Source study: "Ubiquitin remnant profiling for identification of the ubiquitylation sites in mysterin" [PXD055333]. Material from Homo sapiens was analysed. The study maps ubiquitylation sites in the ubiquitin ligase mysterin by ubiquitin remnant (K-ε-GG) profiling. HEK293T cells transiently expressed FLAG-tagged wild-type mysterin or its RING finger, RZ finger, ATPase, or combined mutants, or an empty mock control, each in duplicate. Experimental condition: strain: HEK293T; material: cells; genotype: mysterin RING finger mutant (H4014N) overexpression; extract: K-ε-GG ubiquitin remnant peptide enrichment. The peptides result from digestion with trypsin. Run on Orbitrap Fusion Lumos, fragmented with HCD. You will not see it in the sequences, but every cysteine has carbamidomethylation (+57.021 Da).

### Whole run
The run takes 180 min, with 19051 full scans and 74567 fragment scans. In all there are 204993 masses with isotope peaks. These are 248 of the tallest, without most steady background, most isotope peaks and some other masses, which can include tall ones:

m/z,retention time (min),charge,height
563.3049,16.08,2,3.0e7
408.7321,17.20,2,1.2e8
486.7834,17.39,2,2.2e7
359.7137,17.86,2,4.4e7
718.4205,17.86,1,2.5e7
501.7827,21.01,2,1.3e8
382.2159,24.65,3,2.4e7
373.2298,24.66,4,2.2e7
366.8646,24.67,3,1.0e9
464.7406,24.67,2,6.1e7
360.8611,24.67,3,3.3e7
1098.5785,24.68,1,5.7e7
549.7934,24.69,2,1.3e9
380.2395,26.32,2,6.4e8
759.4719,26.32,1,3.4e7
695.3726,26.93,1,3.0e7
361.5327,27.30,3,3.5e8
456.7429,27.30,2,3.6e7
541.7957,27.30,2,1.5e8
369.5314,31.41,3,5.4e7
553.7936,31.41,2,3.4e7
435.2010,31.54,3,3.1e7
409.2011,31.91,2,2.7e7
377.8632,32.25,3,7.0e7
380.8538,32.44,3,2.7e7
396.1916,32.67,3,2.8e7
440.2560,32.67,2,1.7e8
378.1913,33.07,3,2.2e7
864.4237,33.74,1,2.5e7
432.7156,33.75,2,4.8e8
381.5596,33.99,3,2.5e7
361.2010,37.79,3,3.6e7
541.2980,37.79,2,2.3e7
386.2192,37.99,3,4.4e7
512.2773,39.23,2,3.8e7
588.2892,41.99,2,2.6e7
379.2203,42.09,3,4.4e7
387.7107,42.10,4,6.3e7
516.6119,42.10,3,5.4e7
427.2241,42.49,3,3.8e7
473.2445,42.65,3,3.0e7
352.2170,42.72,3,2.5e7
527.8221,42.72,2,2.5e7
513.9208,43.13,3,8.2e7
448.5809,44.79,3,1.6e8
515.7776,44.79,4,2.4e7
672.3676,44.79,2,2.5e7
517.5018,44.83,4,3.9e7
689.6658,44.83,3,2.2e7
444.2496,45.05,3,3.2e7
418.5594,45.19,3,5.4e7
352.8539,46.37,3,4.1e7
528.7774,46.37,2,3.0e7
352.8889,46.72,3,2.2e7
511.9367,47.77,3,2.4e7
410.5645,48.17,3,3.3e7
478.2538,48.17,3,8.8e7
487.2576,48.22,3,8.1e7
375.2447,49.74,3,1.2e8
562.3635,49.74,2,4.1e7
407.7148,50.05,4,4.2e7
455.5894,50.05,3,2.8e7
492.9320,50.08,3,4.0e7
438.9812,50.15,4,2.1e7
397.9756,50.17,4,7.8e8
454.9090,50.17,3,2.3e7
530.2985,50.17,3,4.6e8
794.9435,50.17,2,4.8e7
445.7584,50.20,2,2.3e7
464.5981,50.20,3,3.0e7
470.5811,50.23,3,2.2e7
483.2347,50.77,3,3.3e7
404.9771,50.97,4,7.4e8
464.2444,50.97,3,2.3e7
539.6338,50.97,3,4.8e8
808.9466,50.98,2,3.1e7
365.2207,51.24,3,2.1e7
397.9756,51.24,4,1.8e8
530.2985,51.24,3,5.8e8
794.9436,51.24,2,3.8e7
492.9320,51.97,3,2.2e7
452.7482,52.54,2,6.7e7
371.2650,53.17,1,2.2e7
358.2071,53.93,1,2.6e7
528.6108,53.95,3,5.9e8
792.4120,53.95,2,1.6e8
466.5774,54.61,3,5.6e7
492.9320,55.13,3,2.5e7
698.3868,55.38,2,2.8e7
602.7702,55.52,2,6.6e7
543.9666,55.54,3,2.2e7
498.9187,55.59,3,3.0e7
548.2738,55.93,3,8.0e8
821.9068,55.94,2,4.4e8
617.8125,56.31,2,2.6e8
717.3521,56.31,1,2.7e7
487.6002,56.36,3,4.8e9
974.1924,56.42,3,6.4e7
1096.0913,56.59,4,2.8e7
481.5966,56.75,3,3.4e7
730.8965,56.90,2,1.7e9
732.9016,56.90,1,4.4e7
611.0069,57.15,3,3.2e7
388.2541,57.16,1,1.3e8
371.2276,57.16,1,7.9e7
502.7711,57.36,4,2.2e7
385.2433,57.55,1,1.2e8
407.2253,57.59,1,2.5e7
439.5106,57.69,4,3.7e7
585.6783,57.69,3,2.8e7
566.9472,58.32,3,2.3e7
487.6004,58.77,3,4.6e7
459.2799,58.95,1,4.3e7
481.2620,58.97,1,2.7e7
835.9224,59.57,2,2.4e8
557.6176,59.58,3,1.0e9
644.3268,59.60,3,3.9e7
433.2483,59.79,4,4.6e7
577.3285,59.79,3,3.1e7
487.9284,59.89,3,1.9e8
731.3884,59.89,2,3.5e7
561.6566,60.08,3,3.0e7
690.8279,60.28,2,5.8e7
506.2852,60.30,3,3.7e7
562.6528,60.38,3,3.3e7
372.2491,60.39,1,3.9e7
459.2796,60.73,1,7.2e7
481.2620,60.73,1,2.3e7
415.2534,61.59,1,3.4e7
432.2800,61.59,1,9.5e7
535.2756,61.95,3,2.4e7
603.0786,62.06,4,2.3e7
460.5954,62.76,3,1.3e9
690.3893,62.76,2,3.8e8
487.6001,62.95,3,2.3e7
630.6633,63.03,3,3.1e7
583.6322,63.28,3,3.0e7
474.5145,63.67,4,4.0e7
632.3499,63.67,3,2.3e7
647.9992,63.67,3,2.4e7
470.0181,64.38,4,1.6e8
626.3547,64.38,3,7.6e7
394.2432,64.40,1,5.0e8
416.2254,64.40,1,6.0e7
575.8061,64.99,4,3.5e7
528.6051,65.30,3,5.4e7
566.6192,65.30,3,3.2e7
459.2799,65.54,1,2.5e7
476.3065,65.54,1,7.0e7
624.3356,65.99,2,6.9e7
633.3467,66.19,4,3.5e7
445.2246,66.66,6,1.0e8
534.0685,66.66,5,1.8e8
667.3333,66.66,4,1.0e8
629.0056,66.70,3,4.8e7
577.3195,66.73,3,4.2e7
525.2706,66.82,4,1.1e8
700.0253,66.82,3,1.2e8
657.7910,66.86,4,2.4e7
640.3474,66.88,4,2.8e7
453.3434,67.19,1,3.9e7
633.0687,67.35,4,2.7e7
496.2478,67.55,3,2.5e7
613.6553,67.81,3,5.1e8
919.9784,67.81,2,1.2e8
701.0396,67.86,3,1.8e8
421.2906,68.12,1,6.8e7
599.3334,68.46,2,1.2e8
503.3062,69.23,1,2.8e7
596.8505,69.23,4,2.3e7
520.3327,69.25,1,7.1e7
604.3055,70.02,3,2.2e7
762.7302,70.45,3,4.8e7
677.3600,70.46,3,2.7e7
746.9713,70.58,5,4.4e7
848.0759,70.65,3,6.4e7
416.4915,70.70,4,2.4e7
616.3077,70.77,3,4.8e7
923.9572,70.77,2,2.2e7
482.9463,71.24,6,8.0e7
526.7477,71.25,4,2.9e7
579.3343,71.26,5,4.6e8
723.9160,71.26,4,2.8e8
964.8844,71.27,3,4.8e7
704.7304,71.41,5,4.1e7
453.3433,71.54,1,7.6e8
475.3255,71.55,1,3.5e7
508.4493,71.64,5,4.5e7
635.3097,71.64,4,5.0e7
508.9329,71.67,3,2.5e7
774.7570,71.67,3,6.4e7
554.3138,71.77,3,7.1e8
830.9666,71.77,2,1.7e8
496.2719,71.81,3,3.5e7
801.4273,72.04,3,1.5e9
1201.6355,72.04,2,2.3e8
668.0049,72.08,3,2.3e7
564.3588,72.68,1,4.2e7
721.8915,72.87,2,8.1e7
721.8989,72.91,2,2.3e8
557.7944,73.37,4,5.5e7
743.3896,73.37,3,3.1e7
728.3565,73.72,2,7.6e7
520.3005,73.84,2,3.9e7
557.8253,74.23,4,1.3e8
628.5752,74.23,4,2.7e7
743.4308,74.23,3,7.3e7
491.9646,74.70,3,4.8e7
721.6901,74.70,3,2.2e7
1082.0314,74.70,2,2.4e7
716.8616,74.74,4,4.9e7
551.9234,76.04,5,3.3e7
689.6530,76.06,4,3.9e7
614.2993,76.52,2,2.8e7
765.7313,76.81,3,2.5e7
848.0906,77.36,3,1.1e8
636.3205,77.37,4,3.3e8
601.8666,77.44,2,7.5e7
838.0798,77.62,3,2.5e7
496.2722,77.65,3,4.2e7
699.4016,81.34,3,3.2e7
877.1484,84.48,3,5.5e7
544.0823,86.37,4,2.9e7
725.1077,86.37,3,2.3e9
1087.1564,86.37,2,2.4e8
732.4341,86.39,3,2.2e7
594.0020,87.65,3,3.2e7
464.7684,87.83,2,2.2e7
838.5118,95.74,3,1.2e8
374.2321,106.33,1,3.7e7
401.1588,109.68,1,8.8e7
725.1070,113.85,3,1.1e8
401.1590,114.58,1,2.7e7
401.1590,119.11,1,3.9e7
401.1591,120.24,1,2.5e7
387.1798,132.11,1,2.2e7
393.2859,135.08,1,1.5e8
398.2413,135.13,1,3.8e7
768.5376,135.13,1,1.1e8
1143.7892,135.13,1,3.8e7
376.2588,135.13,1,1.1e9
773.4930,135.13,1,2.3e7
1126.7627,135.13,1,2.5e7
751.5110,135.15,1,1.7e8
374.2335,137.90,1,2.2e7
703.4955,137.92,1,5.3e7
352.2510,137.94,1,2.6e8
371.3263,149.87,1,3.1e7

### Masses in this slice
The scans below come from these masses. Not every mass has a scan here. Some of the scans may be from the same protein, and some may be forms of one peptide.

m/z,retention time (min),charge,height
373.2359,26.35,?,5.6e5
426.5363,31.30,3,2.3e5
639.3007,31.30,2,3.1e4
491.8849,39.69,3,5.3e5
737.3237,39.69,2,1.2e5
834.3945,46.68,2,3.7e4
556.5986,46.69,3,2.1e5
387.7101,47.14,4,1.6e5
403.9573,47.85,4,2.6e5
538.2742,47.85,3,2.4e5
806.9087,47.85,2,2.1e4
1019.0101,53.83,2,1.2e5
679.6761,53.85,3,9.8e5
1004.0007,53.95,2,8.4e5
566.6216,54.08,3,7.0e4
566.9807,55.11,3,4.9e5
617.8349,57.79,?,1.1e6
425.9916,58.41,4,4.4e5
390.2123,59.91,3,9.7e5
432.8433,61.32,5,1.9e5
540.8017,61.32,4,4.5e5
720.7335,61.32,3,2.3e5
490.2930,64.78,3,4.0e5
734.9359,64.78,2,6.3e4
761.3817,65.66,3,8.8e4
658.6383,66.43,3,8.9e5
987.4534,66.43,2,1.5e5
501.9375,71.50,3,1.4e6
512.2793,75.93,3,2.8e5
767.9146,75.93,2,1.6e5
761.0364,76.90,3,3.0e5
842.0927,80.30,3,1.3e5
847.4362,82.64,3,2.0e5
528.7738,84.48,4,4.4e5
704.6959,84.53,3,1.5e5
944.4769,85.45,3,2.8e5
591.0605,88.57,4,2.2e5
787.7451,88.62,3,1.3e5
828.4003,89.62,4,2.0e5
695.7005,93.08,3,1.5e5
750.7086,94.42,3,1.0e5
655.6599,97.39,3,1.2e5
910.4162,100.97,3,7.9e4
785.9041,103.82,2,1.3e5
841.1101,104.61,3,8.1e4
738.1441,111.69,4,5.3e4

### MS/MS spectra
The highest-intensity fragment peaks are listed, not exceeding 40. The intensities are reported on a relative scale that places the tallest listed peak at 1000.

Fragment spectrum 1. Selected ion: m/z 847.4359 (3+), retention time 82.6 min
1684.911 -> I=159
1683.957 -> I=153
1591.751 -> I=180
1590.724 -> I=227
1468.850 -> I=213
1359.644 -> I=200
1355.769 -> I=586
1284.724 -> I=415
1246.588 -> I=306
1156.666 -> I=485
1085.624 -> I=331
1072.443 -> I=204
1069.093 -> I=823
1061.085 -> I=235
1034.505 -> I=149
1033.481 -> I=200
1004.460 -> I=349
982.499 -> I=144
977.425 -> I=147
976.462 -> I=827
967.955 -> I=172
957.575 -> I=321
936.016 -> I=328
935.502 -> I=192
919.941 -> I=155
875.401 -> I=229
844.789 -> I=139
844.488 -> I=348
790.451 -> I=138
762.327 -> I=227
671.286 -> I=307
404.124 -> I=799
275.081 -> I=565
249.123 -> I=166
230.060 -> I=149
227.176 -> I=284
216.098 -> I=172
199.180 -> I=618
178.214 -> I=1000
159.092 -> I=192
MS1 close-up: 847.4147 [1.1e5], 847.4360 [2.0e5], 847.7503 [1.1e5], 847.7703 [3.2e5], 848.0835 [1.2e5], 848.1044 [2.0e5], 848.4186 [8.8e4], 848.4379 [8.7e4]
Plausible peptides:
- CNEPAVWSQLAQAQLQK(+114.04)DLVK, medium
- CNEPAVWSQLAQAQLQKDLVK(+114.04), very low
The site of the modification is ambiguous.
From: Clathrin heavy chain 2 (CLTCL1, P53675)
Assignments for the leading candidate: {"y18++": 1069.093, "b3": 404.124, "y11": 1355.769, "b2": 275.081, "y9": 1156.666, "y10": 1284.724, "y6": 844.488, "y8": 1085.624, "y7": 957.575, "b6": 671.286, "y12": 1468.850, "b9": 1072.443, "y15++": 935.502, "imm W": 159.092, "internal-SQ": 216.098, "y14": 1683.957, "y13-NH3++": 790.451}

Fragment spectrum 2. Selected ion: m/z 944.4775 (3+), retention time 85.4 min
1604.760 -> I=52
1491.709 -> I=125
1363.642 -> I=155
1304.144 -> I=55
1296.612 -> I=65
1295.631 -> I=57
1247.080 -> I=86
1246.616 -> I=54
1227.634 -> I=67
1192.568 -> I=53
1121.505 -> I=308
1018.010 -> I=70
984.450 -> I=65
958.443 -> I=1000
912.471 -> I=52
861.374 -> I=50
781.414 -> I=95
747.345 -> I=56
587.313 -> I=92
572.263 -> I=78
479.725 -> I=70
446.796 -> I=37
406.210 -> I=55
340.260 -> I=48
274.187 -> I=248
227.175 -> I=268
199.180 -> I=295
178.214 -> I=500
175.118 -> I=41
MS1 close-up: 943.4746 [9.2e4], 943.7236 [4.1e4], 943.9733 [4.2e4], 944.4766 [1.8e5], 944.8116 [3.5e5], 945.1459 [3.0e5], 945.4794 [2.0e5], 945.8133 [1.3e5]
Plausible peptides:
- LLLDNTQIMNALQK(+114.04)YPNCPTDVR, high
From: Origin recognition complex subunit 4 (ORC4, O43929)
Assignments: {"y8": 958.443, "y9": 1121.505, "a2": 199.180, "b2": 227.175, "y2": 274.187, "y10": 1363.642, "y11": 1491.709, "b7-NH3": 781.414, "y5": 587.313, "y8++": 479.725, "b11": 1227.634, "y6": 747.345, "internal-K(+114.04)Y": 406.210, "y12": 1604.760, "y7": 861.374, "b3": 340.260, "y1": 175.118}

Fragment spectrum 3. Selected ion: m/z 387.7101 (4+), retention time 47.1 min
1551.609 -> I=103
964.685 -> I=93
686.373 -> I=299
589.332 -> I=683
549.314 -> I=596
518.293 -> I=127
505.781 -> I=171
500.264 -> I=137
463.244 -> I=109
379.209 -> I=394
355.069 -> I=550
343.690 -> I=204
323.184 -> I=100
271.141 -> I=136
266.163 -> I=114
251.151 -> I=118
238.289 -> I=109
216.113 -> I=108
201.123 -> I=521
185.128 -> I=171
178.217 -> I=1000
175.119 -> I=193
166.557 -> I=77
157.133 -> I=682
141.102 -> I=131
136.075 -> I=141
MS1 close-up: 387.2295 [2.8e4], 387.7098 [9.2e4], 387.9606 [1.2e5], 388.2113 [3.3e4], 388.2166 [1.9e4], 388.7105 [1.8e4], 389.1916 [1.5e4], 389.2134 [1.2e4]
Plausible peptides:
- HK(+114.04)TGPNLHGLFGR, fairly high
From: Cytochrome c (CYCS, P99999)
Assignments: {"y5": 549.314, "y3": 379.209, "y6": 686.373, "y6++": 343.690, "y1": 175.119, "y9++": 505.781, "b8++": 500.264, "b3-H2O": 463.244}

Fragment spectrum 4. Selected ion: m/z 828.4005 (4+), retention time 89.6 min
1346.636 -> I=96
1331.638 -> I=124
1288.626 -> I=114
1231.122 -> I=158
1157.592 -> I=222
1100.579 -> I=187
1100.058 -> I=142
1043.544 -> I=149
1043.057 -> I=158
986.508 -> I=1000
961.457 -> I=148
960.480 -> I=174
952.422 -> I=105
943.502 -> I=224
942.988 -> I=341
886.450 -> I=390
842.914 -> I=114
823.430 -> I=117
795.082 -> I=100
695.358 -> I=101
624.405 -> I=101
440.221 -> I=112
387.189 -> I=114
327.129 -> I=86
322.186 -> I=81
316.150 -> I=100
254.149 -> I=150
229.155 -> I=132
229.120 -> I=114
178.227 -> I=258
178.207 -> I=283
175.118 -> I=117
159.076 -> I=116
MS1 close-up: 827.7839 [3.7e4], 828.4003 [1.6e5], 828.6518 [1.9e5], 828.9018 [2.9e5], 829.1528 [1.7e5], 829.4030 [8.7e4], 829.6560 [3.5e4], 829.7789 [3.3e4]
Plausible peptides:
- ASIDAYDNFDNISLAQQLEK(+114.04)HQLMEFR, high
From: Clathrin heavy chain 2 (CLTCL1, P53675)
Assignments: {"y15++": 986.508, "y13++": 886.450, "y14++": 942.988, "y18++": 1157.592, "y7": 960.480, "y16++": 1043.057, "y19++": 1231.122, "b3-H2O": 254.149, "y17++": 1100.058, "y9": 1331.638, "y1": 175.118, "b2": 159.076, "internal-ID": 229.120, "b4": 387.189, "b5-H2O": 440.221, "y5": 695.358, "internal-SID": 316.150, "y2": 322.186}

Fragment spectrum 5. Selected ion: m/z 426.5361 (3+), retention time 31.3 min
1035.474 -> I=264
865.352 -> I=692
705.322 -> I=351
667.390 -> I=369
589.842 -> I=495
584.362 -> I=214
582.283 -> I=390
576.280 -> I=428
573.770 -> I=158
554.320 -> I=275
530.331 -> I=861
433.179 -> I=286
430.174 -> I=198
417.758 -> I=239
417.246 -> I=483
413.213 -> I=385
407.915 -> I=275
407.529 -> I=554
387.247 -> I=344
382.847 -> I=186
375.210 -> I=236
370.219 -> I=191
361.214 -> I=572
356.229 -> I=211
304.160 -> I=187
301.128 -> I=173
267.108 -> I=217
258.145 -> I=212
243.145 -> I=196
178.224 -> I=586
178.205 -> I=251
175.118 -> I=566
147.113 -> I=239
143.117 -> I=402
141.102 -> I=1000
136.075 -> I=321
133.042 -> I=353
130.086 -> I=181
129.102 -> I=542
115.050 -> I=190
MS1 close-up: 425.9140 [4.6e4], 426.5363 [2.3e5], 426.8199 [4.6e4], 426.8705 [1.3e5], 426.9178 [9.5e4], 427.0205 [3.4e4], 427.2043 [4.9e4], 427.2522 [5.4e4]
Plausible peptides:
- K(+114.04)GICEYHEK, high
From: Protein SGT1 homolog (SUGT1, Q9Y2Z0)
Assignments: {"y6": 865.352, "y1-H2O": 129.102, "y4": 576.280, "y3": 413.213, "imm C(cam)": 133.042, "y5": 705.322, "imm Y": 136.075, "y6++": 433.179, "y1": 147.113, "y2-H2O": 258.145, "internal-EYH": 430.174, "y1-NH3": 130.086}

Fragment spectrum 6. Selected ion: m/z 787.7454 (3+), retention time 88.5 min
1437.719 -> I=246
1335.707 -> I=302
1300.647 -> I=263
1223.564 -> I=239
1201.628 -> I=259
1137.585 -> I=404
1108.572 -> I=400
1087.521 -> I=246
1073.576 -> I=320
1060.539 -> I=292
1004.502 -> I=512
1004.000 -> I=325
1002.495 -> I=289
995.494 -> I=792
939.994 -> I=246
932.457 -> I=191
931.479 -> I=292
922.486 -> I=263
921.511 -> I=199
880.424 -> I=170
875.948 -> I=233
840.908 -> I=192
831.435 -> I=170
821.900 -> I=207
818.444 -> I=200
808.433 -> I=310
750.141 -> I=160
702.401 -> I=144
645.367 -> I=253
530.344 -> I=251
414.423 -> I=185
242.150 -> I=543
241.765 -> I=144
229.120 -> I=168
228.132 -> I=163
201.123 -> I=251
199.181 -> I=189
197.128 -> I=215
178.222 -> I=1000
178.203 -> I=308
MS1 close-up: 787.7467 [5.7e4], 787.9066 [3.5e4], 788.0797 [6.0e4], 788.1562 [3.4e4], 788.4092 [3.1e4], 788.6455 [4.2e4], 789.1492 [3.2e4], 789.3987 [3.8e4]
Plausible peptides:
- AGLLQQALEHYTDLYDIK(+114.04)R, high
From: Clathrin heavy chain 2 (CLTCL1, P53675)
Assignments: {"y15-NH3++": 995.494, "b3": 242.150, "y15++ isotope": 1004.502, "y8": 1137.585, "y17-NH3++": 1108.572, "y15++": 1004.000, "y5": 808.433, "y16++": 1060.539, "y9": 1300.647, "y4": 645.367, "y3": 530.344, "y10": 1437.719, "y13++": 875.948, "y6": 921.511}

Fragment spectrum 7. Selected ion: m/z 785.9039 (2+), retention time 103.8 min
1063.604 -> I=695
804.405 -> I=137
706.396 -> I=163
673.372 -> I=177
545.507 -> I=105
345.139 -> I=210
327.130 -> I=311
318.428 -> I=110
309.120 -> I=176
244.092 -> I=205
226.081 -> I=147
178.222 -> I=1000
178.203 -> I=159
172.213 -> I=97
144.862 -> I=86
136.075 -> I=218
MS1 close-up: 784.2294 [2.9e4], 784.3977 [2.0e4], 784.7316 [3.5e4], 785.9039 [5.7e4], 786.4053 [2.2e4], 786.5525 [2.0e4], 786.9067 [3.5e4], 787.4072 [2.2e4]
Plausible peptides:
- ENTYPFLAMIMLK, fairly high
From: FAS-associated factor 2 (FAF2, Q96CS3)
Assignments: {"y9": 1063.604, "b3-H2O": 327.130, "imm Y": 136.075, "b3": 345.139, "b2": 244.092, "internal-PFLAMI": 673.372, "y6": 706.396, "b2-H2O": 226.081}

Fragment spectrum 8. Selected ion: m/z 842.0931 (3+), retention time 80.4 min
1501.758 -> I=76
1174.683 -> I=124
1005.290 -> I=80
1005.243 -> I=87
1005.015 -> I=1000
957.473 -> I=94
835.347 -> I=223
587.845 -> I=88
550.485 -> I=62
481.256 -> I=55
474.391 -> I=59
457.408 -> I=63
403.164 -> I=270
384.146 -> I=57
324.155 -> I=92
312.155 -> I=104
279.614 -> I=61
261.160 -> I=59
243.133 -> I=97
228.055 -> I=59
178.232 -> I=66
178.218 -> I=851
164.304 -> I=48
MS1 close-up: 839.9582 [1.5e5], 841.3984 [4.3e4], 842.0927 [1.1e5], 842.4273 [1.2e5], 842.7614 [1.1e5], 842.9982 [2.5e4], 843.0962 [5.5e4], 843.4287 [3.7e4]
Plausible peptides:
- LECLPPEPSPDDPESVK(+114.04)IIFK, low
- LECLPPEPSPDDPESVKIIFK(+114.04), very low
The site of the modification is ambiguous.
From: FAS-associated factor 2 (FAF2, Q96CS3), if the peptide is right
Assignments for the leading candidate: {"y17++": 1005.015, "b3": 403.164, "y9": 1174.683, "b2": 243.133, "internal-PPE": 324.155, "y9++": 587.845, "internal-IF": 261.160}

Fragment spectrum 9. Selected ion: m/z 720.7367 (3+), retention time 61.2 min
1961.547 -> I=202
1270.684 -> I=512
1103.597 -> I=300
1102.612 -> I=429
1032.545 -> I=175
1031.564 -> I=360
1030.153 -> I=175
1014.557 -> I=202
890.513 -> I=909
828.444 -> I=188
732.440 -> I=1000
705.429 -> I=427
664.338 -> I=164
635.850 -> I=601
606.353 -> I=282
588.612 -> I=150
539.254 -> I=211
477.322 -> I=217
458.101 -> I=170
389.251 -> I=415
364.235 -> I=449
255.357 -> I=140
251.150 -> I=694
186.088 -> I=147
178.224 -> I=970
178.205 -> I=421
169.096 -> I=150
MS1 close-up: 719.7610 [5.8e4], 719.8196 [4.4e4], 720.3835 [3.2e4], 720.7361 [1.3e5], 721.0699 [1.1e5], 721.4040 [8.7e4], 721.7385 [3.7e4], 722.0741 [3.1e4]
Plausible peptides:
- LHIIEVGQPAAGNQPFVK(+114.04)K, high
From: Clathrin heavy chain 2 (CLTCL1, P53675)
Assignments: {"y5": 732.440, "b8": 890.513, "b2": 251.150, "y11++": 635.850, "y11": 1270.684, "b3": 364.235, "b6": 705.429, "y2": 389.251, "y8": 1031.564, "b4": 477.322, "internal-PAAGNQ": 539.254, "internal-PA": 169.096, "internal-GQ": 186.088}

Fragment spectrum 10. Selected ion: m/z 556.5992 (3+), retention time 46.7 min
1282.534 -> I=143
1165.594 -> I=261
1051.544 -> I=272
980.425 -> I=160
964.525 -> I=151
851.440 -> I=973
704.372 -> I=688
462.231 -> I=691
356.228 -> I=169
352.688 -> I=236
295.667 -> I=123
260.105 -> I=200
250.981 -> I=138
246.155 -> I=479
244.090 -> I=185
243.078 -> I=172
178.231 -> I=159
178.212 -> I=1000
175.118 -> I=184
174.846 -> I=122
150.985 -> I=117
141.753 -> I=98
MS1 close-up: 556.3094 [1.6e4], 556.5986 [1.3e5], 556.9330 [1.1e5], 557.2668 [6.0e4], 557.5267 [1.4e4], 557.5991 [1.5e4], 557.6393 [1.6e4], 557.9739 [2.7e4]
Plausible peptides:
- VCNENSLFK(+114.04)SEAR, high
From: Clathrin heavy chain 2 (CLTCL1, P53675)
Assignments: {"y6": 851.440, "y4": 462.231, "y5": 704.372, "y2": 246.155, "y8": 1051.544, "y9": 1165.594, "y5++": 352.688, "b2": 260.105, "internal-NE": 244.090, "y1": 175.118, "y7": 964.525}

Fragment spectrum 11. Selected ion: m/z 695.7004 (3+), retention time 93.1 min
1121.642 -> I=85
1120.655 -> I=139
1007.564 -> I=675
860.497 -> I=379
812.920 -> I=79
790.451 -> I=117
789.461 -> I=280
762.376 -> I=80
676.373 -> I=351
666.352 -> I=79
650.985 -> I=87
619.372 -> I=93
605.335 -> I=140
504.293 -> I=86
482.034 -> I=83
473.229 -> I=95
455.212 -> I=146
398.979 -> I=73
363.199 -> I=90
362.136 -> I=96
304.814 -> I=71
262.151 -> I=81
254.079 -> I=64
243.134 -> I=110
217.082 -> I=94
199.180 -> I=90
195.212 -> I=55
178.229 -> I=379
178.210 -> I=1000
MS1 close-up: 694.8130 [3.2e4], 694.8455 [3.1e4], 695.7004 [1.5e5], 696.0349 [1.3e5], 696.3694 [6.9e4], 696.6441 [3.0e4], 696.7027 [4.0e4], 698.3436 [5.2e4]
Plausible peptides:
- ESYIETELIFALAK(+114.04)TSR, high
From: Clathrin heavy chain 2 (CLTCL1, P53675)
Assignments: {"y8": 1007.564, "y7": 860.497, "y5": 676.373, "y6": 789.461, "y4": 605.335, "y9": 1120.655, "internal-IE": 243.134, "b3-H2O": 362.136, "b2": 217.082, "y3": 363.199, "y2": 262.151}

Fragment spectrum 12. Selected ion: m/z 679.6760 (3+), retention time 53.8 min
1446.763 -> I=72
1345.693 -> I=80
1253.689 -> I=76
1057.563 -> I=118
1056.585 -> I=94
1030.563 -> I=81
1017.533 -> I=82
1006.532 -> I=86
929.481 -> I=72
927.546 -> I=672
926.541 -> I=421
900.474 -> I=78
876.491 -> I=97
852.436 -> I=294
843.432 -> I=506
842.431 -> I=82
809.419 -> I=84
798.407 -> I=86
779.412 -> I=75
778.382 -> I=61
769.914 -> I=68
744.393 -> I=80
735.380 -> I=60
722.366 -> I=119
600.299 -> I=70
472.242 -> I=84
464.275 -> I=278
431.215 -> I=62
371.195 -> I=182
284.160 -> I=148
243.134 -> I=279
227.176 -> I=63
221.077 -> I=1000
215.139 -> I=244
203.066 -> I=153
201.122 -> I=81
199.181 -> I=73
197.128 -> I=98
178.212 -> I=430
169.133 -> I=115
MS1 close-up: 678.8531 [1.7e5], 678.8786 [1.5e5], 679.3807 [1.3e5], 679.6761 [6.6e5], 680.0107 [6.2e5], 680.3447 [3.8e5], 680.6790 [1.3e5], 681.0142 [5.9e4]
Plausible peptides:
- LEQTQK(+114.04)SKPVFSESLSD, fairly high
- LEQTQKSK(+114.04)PVFSESLSD, very low
The site of the modification is ambiguous.
From: Mitochondrial import inner membrane translocase subunit Tim8 A (TIMM8A, O60220)
Assignments for the leading candidate: {"y2": 221.077, "b14-H2O++": 843.432, "b14++": 852.436, "b2": 243.134, "a2": 215.139, "b3": 371.195, "y2-H2O": 203.066, "b8": 1057.563, "internal-PV-CO": 169.133, "internal-PV": 197.128, "b4": 472.242, "b6": 842.431, "internal-SL": 201.122, "b12++": 744.393, "b15-NH3++": 900.474, "b10": 1253.689, "b7": 929.481, "b5": 600.299, "b12-H2O++": 735.380}

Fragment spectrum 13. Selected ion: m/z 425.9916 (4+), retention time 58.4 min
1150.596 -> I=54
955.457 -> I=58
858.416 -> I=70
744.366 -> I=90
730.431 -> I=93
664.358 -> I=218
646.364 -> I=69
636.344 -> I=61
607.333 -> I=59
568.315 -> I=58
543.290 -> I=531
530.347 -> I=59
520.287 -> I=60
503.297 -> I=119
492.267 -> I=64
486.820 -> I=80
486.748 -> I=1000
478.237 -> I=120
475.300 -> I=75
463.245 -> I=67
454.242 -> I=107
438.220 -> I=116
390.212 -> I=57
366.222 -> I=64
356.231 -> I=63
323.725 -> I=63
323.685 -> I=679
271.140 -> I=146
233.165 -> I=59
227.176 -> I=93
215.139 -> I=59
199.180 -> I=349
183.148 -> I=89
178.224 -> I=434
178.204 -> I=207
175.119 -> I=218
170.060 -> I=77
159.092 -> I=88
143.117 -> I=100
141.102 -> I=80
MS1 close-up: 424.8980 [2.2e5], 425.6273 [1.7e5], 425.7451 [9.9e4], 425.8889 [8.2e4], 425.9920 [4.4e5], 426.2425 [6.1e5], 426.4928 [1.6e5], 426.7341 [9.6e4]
Plausible peptides:
- IIFK(+114.04)LPNDSRVER, high
From: FAS-associated factor 2 (FAF2, Q96CS3)
Assignments: {"y8++": 486.748, "y5++": 323.685, "y9++": 543.290, "a2": 199.180, "y10++": 664.358, "y1": 175.119, "y8-NH3++": 478.237, "internal-IFK(+114.04)": 503.297, "y7++": 438.220, "b2": 227.176, "y6-NH3": 744.366, "y5": 646.364, "y11+++": 492.267, "b3-H2O": 356.231, "y8-NH3": 955.457, "internal-FK(+114.04)": 390.212}

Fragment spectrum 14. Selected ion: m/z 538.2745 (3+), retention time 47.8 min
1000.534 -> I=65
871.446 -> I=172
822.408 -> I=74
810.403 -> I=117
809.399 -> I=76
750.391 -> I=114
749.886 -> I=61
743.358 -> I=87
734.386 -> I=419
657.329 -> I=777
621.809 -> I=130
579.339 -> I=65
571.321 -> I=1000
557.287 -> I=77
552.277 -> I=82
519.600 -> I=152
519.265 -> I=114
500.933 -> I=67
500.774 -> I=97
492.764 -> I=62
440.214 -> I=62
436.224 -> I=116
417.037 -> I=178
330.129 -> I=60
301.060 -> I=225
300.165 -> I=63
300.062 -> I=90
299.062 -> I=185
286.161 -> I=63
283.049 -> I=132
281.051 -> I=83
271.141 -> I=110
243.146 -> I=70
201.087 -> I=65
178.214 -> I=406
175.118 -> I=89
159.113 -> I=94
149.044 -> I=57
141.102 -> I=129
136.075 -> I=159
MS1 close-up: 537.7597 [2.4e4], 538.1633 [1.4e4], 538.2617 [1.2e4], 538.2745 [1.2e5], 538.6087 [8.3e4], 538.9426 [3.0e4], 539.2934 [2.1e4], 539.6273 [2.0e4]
Plausible peptides:
- GK(+114.04)AEELHYPLGER, high
From: Reticulocalbin-2 (RCN2, Q14257)
Assignments: {"y5": 571.321, "y11++": 657.329, "y6": 734.386, "y7": 871.446, "imm Y": 136.075, "y12+++ isotope": 519.600, "y10++": 621.809, "y7++": 436.224, "y12+++": 519.265, "y1": 175.118, "y9++": 557.287, "internal-AE": 201.087, "b2": 300.165, "y5++": 286.161, "b7++": 440.214, "y8++": 492.764, "internal-AEE": 330.129}

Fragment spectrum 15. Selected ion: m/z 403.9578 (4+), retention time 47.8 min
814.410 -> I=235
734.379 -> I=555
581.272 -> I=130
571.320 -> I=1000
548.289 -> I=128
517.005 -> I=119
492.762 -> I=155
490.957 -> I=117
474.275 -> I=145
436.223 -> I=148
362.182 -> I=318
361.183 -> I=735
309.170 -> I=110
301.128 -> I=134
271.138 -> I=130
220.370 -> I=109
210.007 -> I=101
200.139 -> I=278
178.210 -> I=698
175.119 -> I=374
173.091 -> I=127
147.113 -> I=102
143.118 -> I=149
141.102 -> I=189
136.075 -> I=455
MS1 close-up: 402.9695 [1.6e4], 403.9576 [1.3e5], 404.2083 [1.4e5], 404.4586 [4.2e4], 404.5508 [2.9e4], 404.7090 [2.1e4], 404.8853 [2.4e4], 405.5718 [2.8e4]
Same neutral mass as scan 14, at another charge and at about the same time. Recurring here: that scan's y1, y5, y6, y7++ and y8++.
Plausible peptides:
- GK(+114.04)AEELHYPLGER, high
From: Reticulocalbin-2 (RCN2, Q14257)
Assignments: {"y5": 571.320, "y3": 361.183, "y6": 734.379, "imm Y": 136.075, "y1": 175.119, "y8++": 492.762, "y7++": 436.223, "y4": 474.275, "internal-HY": 301.128, "y9-H2O++": 548.289}

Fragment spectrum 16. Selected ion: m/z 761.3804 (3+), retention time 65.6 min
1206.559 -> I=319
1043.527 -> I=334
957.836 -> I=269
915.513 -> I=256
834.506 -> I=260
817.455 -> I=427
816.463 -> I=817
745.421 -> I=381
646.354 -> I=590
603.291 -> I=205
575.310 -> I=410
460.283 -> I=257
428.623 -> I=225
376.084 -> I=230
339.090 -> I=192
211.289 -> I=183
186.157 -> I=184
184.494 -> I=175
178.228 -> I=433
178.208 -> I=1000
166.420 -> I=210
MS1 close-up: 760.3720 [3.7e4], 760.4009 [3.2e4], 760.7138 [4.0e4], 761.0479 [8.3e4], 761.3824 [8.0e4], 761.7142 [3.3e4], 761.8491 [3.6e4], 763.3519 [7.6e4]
Plausible peptides:
- AYCHILLGNYCVAVADAK(+114.04)K at M+2, low
- AYCHILLGNYCVAVADAKK(+114.04) at M+2, very low
The site of the modification is ambiguous.
From: Protein SGT1 homolog (SUGT1, Q9Y2Z0)
Assignments for the leading candidate: {"y7": 816.463, "y5": 646.354, "y4": 575.310, "y6": 745.421, "y3": 460.283, "y8": 915.513, "b10++": 603.291}

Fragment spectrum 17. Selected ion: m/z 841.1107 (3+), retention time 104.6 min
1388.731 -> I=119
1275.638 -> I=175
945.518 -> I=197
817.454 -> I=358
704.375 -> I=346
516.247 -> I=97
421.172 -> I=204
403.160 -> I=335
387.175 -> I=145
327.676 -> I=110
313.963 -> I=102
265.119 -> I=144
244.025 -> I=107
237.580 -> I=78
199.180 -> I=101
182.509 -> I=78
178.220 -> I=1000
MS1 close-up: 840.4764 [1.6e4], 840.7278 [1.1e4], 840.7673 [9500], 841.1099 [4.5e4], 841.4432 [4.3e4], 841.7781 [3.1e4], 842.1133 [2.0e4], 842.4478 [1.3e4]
Plausible peptides:
- EYQLMK(+114.04)LLLDNTQIMNALQK, fairly high
From: Origin recognition complex subunit 4 (ORC4, O43929)
Assignments: {"y7": 817.454, "y6": 704.375, "b3-H2O": 403.160, "b3": 421.172, "y8": 945.518, "y11": 1275.638, "a2": 265.119, "y12": 1388.731, "b4-H2O": 516.247}

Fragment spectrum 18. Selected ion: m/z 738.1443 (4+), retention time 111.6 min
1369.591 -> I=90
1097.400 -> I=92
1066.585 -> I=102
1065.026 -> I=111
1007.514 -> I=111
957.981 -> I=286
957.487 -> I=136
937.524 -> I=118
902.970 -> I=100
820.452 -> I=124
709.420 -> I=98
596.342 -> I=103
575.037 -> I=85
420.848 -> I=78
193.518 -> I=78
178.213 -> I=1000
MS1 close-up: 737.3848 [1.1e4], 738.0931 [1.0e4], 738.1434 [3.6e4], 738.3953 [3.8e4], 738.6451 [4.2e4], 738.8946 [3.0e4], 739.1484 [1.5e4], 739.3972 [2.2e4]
Plausible peptides:
- TPAVIGGLLDVDCSEEVIK(+114.04)HLIMAVR, low
From: Clathrin heavy chain 2 (CLTCL1, P53675), if the peptide is right
Assignments: {"y15++ isotope": 957.981, "y15++": 957.487, "b10": 937.524, "b7": 596.342, "b8": 709.420}

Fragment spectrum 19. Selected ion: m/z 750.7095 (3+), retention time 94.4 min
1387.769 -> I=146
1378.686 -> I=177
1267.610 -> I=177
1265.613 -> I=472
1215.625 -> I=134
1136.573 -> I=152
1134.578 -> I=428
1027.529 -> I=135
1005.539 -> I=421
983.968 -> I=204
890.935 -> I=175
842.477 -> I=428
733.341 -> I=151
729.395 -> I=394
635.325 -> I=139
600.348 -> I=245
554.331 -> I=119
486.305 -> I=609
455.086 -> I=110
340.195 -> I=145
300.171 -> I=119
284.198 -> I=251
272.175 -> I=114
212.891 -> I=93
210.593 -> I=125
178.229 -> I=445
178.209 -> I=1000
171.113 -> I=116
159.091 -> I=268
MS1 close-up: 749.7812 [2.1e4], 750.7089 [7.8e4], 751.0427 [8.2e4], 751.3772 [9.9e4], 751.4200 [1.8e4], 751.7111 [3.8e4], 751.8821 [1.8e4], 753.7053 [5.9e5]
Plausible peptides:
- GIIWGEDTLMEYLENPK(+114.04)K, high
From: Cytochrome c (CYCS, P99999)
Assignments: {"y3": 486.305, "y9": 1265.613, "y8": 1134.578, "y6": 842.477, "y7": 1005.539, "y5": 729.395, "imm W": 159.091, "b3": 284.198, "y4": 600.348, "y15++": 983.968, "y14++": 890.935, "internal-IW": 300.171, "b2": 171.113, "internal-IW-CO": 272.175}

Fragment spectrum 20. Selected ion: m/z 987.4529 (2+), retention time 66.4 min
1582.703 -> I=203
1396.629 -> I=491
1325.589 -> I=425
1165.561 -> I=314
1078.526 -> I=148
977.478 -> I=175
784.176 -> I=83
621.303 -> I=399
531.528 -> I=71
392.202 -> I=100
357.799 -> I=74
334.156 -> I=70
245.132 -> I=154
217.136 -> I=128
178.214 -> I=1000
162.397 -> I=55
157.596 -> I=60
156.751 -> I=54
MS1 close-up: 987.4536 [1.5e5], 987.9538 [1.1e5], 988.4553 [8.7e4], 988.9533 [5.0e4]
Plausible peptides:
- MLFWACSTNK(+114.04)PEGYR, high
From: FAS-associated factor 2 (FAF2, Q96CS3)
Assignments: {"y11": 1396.629, "y10": 1325.589, "y5": 621.303, "y9": 1165.561, "y12": 1582.703, "y7": 977.478, "b2": 245.132, "y8": 1078.526, "a2": 217.136, "b3": 392.202, "internal-FW": 334.156}

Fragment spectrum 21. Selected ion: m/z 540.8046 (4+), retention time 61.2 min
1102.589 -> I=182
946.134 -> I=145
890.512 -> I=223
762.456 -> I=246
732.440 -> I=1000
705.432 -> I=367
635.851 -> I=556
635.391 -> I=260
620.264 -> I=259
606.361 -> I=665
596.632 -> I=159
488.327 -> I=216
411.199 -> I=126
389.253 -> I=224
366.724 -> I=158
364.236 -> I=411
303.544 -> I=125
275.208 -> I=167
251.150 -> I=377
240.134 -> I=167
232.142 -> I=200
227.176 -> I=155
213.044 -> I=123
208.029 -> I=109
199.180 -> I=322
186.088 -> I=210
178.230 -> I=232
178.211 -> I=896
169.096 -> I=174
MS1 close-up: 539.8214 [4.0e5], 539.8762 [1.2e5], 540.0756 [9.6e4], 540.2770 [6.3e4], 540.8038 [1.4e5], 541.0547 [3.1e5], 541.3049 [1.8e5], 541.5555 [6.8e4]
The same neutral mass as scan 9, at another charge and at about the same time. Shared peaks include scan 9's b2, b3, b6, b8, y2, y5 and y11++.
Plausible peptides:
- LHIIEVGQPAAGNQPFVK(+114.04)K, high
From: Clathrin heavy chain 2 (CLTCL1, P53675)
Assignments: {"y5": 732.440, "b5": 606.361, "y11++": 635.851, "b3": 364.236, "b2": 251.150, "b6": 705.432, "internal-II-CO": 199.180, "y4": 635.391, "b7": 762.456, "y2": 389.253, "b8": 890.512, "y3": 488.327, "internal-GQ": 186.088, "y9": 1102.589, "internal-PA": 169.096, "internal-PAA": 240.134, "y5++": 366.724, "internal-II": 227.176, "internal-PAAGN": 411.199}

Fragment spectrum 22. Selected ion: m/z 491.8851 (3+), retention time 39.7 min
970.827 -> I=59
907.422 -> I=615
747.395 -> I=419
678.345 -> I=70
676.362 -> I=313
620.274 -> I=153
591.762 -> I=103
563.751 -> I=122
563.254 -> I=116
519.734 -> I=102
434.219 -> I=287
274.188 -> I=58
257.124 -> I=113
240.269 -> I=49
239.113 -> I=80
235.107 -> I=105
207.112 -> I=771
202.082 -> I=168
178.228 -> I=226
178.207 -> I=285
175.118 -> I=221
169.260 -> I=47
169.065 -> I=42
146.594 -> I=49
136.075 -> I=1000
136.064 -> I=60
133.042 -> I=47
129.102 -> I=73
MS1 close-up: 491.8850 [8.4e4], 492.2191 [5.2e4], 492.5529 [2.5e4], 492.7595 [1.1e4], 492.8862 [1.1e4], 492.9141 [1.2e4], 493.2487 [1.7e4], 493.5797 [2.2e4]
Plausible peptides:
- AYGGSMCAK(+114.04)CVR, high
From: Large ribosomal subunit protein eL34 (RPL34, P49207)
Assignments: {"imm Y": 136.075, "a2": 207.112, "y6": 907.422, "y5": 747.395, "y4": 676.362, "y3": 434.219, "y1": 175.118, "internal-GGS": 202.082, "y10++": 620.274, "y8++ isotope": 563.751, "y8++": 563.254, "b2": 235.107, "y9++": 591.762, "y7++": 519.734, "y2": 274.188, "imm C(cam)": 133.042}

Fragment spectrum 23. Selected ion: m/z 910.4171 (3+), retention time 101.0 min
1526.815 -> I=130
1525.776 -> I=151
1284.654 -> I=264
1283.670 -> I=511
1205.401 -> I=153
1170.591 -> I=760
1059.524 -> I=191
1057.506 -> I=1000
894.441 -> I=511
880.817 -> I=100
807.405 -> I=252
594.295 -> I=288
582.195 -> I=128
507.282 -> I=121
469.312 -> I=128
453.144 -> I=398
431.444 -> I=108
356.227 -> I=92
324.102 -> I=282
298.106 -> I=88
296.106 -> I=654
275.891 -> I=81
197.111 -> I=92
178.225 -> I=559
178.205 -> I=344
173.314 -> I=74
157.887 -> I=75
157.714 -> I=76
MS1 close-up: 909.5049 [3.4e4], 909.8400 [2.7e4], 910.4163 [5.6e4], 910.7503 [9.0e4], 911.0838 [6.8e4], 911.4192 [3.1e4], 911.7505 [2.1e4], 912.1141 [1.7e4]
Plausible peptides:
- CYEEGMYEAAK(+114.04)LLYSNVSNFAR, fairly high
From: Clathrin heavy chain 2 (CLTCL1, P53675)
Assignments: {"y9": 1057.506, "y10": 1170.591, "a2": 296.106, "y11": 1283.670, "y8": 894.441, "b3": 453.144, "y5": 594.295, "b2": 324.102, "y7": 807.405, "b4": 582.195, "internal-K(+114.04)LL": 469.312, "internal-K(+114.04)L": 356.227}

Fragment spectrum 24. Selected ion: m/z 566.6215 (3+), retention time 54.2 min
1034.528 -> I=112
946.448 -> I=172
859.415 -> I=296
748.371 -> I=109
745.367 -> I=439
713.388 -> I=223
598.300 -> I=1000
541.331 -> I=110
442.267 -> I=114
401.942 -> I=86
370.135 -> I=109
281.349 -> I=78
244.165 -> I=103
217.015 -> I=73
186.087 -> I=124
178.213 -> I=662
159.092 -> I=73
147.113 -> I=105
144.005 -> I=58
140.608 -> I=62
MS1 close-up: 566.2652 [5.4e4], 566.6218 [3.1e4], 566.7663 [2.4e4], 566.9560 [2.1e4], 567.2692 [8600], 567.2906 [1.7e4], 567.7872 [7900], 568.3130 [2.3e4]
Plausible peptides:
- WEK(+114.04)LEGQGDVPTPK, fairly high
From: Protein SGT1 homolog (SUGT1, Q9Y2Z0)
Assignments: {"y7": 713.388, "y4": 442.267, "y5": 541.331, "y1": 147.113, "y2": 244.165, "imm W": 159.092}

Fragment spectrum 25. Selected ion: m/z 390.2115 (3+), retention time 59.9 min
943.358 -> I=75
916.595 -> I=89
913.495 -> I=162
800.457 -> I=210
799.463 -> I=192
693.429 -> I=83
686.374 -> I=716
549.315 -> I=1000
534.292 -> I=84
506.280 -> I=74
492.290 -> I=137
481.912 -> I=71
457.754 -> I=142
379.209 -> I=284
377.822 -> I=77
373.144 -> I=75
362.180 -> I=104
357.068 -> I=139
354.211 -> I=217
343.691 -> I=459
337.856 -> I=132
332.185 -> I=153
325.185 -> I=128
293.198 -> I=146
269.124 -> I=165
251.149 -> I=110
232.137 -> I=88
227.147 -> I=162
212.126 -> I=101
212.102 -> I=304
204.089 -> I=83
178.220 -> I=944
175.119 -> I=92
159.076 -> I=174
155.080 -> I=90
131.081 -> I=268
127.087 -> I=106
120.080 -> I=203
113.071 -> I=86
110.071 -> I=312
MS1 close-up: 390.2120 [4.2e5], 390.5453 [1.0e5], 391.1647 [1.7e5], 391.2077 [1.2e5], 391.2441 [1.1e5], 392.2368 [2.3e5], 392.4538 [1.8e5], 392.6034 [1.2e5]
Compared with scan 3, the neutral mass is about 379.20 Da lighter. Recurring here: that scan's y1, y3, y5, y6 and y6++.
Plausible peptides:
- TGPNLHGLFGR, high
From: Cytochrome c (CYCS, P99999)
Assignments: {"y5": 549.315, "y6": 686.374, "y6++": 343.691, "imm H": 110.071, "internal-PN": 212.102, "y3": 379.209, "a2": 131.081, "imm F": 120.080, "y7": 799.463, "b2": 159.076, "internal-GPN": 269.124, "y8": 913.495, "y4": 492.290, "internal-PNL": 325.185, "internal-LH": 251.149, "internal-GP-CO": 127.087, "y3-NH3": 362.180, "y1": 175.119, "internal-GP": 155.080, "y2": 232.137, "y10++": 534.292}

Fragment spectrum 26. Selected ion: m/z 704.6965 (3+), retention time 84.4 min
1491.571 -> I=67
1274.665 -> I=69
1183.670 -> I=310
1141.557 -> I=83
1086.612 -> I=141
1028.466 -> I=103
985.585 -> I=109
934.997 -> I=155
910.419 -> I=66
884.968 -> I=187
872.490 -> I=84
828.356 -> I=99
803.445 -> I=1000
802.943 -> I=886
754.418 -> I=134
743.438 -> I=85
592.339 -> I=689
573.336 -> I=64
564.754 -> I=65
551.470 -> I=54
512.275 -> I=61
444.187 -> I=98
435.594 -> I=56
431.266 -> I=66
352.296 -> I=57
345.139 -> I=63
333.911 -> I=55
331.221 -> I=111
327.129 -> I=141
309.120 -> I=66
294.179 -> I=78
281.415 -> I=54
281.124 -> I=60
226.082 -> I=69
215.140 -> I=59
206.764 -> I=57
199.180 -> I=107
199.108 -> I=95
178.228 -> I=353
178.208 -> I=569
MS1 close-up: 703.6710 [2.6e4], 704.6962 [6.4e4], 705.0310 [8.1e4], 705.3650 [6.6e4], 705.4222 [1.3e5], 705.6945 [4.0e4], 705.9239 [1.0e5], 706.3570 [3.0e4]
Plausible peptides:
- ENTYPFLAMIMLK(+114.04)DRR, fairly high
From: FAS-associated factor 2 (FAF2, Q96CS3)
Assignments: {"y12++ isotope": 803.445, "y12++": 802.943, "y14++": 934.997, "b3-H2O": 327.129, "y11++": 754.418, "y2": 331.221, "b2-H2O": 226.082, "b3": 345.139}

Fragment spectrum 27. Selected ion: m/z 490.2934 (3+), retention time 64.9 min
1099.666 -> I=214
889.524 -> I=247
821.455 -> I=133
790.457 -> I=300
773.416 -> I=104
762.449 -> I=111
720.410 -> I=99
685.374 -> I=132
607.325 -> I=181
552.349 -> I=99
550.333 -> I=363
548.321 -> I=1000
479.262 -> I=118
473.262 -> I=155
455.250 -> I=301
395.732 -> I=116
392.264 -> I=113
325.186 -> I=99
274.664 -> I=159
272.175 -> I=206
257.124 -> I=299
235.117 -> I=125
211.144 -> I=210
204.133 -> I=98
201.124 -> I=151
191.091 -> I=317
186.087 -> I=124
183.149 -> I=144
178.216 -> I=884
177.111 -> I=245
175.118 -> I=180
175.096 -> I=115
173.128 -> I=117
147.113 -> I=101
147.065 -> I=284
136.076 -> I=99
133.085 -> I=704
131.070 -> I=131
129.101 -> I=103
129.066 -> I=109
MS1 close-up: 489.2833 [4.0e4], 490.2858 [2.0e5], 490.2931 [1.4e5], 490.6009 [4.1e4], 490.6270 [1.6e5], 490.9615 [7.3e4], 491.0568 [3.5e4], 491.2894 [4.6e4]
Plausible peptides:
- AGQLPLVK(+114.04)PYLR, high
From: Clathrin heavy chain 2 (CLTCL1, P53675)
Assignments: {"y4": 548.321, "y8++": 550.333, "y5": 790.457, "b3": 257.124, "y6": 889.524, "y8": 1099.666, "y1": 175.118, "y4++": 274.664, "y5++": 395.732, "b2": 129.066, "internal-PLVK(+114.04)": 552.349, "imm Y": 136.076}

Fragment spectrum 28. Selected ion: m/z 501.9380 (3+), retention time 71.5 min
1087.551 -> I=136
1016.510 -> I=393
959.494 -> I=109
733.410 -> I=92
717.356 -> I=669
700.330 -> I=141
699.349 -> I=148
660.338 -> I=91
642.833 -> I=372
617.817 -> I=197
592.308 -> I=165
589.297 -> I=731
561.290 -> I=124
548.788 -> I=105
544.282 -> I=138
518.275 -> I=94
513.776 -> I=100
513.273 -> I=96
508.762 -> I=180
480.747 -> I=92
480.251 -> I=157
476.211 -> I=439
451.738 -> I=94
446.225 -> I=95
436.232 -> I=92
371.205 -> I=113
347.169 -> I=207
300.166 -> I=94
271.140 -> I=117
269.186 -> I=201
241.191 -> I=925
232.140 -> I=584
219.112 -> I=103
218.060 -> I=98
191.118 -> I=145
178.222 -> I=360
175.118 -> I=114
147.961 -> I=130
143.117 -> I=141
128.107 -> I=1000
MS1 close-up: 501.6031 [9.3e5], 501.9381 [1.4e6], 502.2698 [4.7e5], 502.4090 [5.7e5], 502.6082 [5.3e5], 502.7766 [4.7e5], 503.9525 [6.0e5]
Plausible peptides: none found

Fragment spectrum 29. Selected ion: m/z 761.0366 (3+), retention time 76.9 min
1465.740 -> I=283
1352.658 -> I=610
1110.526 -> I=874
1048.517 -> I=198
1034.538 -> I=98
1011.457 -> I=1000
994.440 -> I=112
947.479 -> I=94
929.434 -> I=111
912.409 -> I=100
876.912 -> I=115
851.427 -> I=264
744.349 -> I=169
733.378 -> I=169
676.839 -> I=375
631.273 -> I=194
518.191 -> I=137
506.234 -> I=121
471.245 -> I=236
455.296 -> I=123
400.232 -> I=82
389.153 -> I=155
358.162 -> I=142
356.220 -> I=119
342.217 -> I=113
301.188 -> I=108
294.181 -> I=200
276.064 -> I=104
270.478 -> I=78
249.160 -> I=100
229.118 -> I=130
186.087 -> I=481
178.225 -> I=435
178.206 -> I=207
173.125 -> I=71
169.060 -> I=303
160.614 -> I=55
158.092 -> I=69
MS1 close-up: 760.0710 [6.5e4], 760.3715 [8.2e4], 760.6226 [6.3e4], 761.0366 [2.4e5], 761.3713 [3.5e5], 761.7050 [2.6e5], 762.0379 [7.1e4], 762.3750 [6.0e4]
Plausible peptides:
- GQCDLELIK(+114.04)VCNENSLFK, fairly high
From: Clathrin heavy chain 2 (CLTCL1, P53675)
Assignments: {"y8": 1011.457, "y9": 1110.526, "y10": 1352.658, "b2": 186.087, "y10++": 676.839, "b2-NH3": 169.060, "y11": 1465.740, "y7": 851.427, "internal-DLEL": 471.245, "y2": 294.181, "y16++": 1048.517, "y11++": 733.378, "internal-DLE": 358.162, "internal-CDLE": 518.191, "internal-DL": 229.118, "internal-IK(+114.04)V": 455.296, "y8++": 506.234, "internal-LEL": 356.220, "internal-K(+114.04)V": 342.217, "y8-NH3": 994.440, "b8": 929.434, "internal-CD": 276.064, "b8-NH3": 912.409, "a2": 158.092}

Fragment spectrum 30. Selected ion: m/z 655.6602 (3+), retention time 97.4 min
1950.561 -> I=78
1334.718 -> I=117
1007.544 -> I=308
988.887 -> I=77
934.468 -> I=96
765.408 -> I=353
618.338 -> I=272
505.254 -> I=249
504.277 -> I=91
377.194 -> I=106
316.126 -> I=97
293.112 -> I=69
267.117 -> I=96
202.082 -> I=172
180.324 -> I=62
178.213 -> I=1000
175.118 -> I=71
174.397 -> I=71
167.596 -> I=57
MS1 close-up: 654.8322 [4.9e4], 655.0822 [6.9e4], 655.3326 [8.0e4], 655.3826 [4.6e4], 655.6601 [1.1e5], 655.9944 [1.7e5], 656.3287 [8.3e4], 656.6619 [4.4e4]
Plausible peptides:
- SNNWEDLVK(+114.04)FLQMAR, high
From: Clathrin heavy chain 2 (CLTCL1, P53675)
Assignments: {"y6": 765.408, "y7": 1007.544, "y5": 618.338, "y4": 505.254, "b2": 202.082, "y10": 1334.718, "y3": 377.194, "b3": 316.126, "y7++": 504.277, "y1": 175.118}

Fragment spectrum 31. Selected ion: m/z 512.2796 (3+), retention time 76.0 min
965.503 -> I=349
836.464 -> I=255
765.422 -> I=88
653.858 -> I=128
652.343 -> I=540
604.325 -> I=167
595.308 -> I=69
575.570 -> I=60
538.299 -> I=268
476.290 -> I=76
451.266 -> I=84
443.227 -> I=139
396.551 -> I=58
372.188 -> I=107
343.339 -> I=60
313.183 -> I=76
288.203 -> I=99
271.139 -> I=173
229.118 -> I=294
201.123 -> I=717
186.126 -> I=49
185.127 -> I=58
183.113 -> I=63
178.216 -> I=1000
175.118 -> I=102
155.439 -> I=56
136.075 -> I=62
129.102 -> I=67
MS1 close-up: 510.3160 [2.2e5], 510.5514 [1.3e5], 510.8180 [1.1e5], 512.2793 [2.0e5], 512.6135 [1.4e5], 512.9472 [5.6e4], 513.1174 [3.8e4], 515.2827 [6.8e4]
Plausible peptides:
- DLVK(+114.04)EAINSYIR, high
From: Clathrin heavy chain 2 (CLTCL1, P53675)
Assignments: {"a2": 201.123, "y5": 652.343, "y8": 965.503, "b2": 229.118, "y4": 538.299, "y7": 836.464, "y9++": 604.325, "internal-K(+114.04)EA": 443.227, "y10++": 653.858, "internal-K(+114.04)E": 372.188, "y1": 175.118, "y2": 288.203, "y6": 765.422, "y3": 451.266, "imm Y": 136.075, "internal-AI": 185.127}

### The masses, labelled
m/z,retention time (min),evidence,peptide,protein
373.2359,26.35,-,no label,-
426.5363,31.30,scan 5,K(+114.04)GICEYHEK,SUGT1
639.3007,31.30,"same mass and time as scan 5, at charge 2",K(+114.04)GICEYHEK,SUGT1
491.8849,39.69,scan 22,AYGGSMCAK(+114.04)CVR,RPL34
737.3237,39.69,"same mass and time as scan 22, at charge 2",AYGGSMCAK(+114.04)CVR,RPL34
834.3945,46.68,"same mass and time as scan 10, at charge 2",VCNENSLFK(+114.04)SEAR,CLTCL1
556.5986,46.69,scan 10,VCNENSLFK(+114.04)SEAR,CLTCL1
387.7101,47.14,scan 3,HK(+114.04)TGPNLHGLFGR,CYCS
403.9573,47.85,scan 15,GK(+114.04)AEELHYPLGER,RCN2
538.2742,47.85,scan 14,GK(+114.04)AEELHYPLGER,RCN2
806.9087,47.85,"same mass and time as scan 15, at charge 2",GK(+114.04)AEELHYPLGER,RCN2
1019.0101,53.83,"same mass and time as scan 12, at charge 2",LEQTQK(+114.04)SKPVFSESLSD (site uncertain),TIMM8A
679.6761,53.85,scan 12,LEQTQK(+114.04)SKPVFSESLSD (site uncertain),TIMM8A
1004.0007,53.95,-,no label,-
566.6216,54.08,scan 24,WEK(+114.04)LEGQGDVPTPK,SUGT1
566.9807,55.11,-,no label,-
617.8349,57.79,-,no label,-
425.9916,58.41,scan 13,IIFK(+114.04)LPNDSRVER,FAF2
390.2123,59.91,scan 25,TGPNLHGLFGR,CYCS
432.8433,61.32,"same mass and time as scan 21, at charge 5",LHIIEVGQPAAGNQPFVK(+114.04)K,CLTCL1
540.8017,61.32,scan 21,LHIIEVGQPAAGNQPFVK(+114.04)K,CLTCL1
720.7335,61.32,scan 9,LHIIEVGQPAAGNQPFVK(+114.04)K,CLTCL1
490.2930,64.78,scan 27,AGQLPLVK(+114.04)PYLR,CLTCL1
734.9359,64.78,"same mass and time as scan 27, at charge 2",AGQLPLVK(+114.04)PYLR,CLTCL1
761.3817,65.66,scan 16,AYCHILLGNYCVAVADAK(+114.04)K at M+2 (site uncertain),SUGT1
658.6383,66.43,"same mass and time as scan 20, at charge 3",MLFWACSTNK(+114.04)PEGYR,FAF2
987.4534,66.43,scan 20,MLFWACSTNK(+114.04)PEGYR,FAF2
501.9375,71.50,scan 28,no label,-
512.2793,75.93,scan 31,DLVK(+114.04)EAINSYIR,CLTCL1
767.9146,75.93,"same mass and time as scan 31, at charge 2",DLVK(+114.04)EAINSYIR,CLTCL1
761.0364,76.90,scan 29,GQCDLELIK(+114.04)VCNENSLFK,CLTCL1
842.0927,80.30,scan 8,LECLPPEPSPDDPESVK(+114.04)IIFK (uncertain),"FAF2, if the peptide is right"
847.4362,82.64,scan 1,CNEPAVWSQLAQAQLQK(+114.04)DLVK (site uncertain),CLTCL1
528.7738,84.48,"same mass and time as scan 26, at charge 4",ENTYPFLAMIMLK(+114.04)DRR,FAF2
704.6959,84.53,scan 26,ENTYPFLAMIMLK(+114.04)DRR,FAF2
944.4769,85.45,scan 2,LLLDNTQIMNALQK(+114.04)YPNCPTDVR,ORC4
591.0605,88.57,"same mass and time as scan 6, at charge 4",AGLLQQALEHYTDLYDIK(+114.04)R,CLTCL1
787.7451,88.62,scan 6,AGLLQQALEHYTDLYDIK(+114.04)R,CLTCL1
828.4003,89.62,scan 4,ASIDAYDNFDNISLAQQLEK(+114.04)HQLMEFR,CLTCL1
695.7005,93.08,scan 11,ESYIETELIFALAK(+114.04)TSR,CLTCL1
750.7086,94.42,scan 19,GIIWGEDTLMEYLENPK(+114.04)K,CYCS
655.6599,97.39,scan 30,SNNWEDLVK(+114.04)FLQMAR,CLTCL1
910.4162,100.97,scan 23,CYEEGMYEAAK(+114.04)LLYSNVSNFAR,CLTCL1
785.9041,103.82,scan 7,ENTYPFLAMIMLK,FAF2
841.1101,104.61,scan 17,EYQLMK(+114.04)LLLDNTQIMNALQK,ORC4
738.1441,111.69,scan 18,TPAVIGGLLDVDCSEEVIK(+114.04)HLIMAVR (uncertain),"CLTCL1, if the peptide is right"

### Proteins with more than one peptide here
- Scans 1, 4, 6, 9, 10, 11, 21, 23, 27, 29, 30 and 31: 11 peptides of Clathrin heavy chain 2 (CLTCL1, P53675). These scans cover residues 228-246, 620-638, 924-945, 1102-1130, 1147-1161, 1166-1182, 1205-1226, 1442-1453 and 1482-1508 of its 1640 residues. Scan 18 may belong here too.
- Scans 2 and 17: 2 peptides of Origin recognition complex subunit 4 (ORC4, O43929). These scans cover residues 398-426 of its 436 residues.
- Scans 3, 19 and 25: 3 peptides of Cytochrome c (CYCS, P99999). These scans cover residues 27-39 and 57-74 of its 105 residues.
- Scans 5, 16 and 24: 3 peptides of Protein SGT1 homolog (SUGT1, Q9Y2Z0). These scans cover residues 52-70, 85-93 and 254-267 of its 365 residues.
- Scans 7, 13, 20 and 26: 4 peptides of FAS-associated factor 2 (FAF2, Q96CS3). These scans cover residues 206-220, 227-242 and 364-376 of its 445 residues. Scan 8 may belong here too.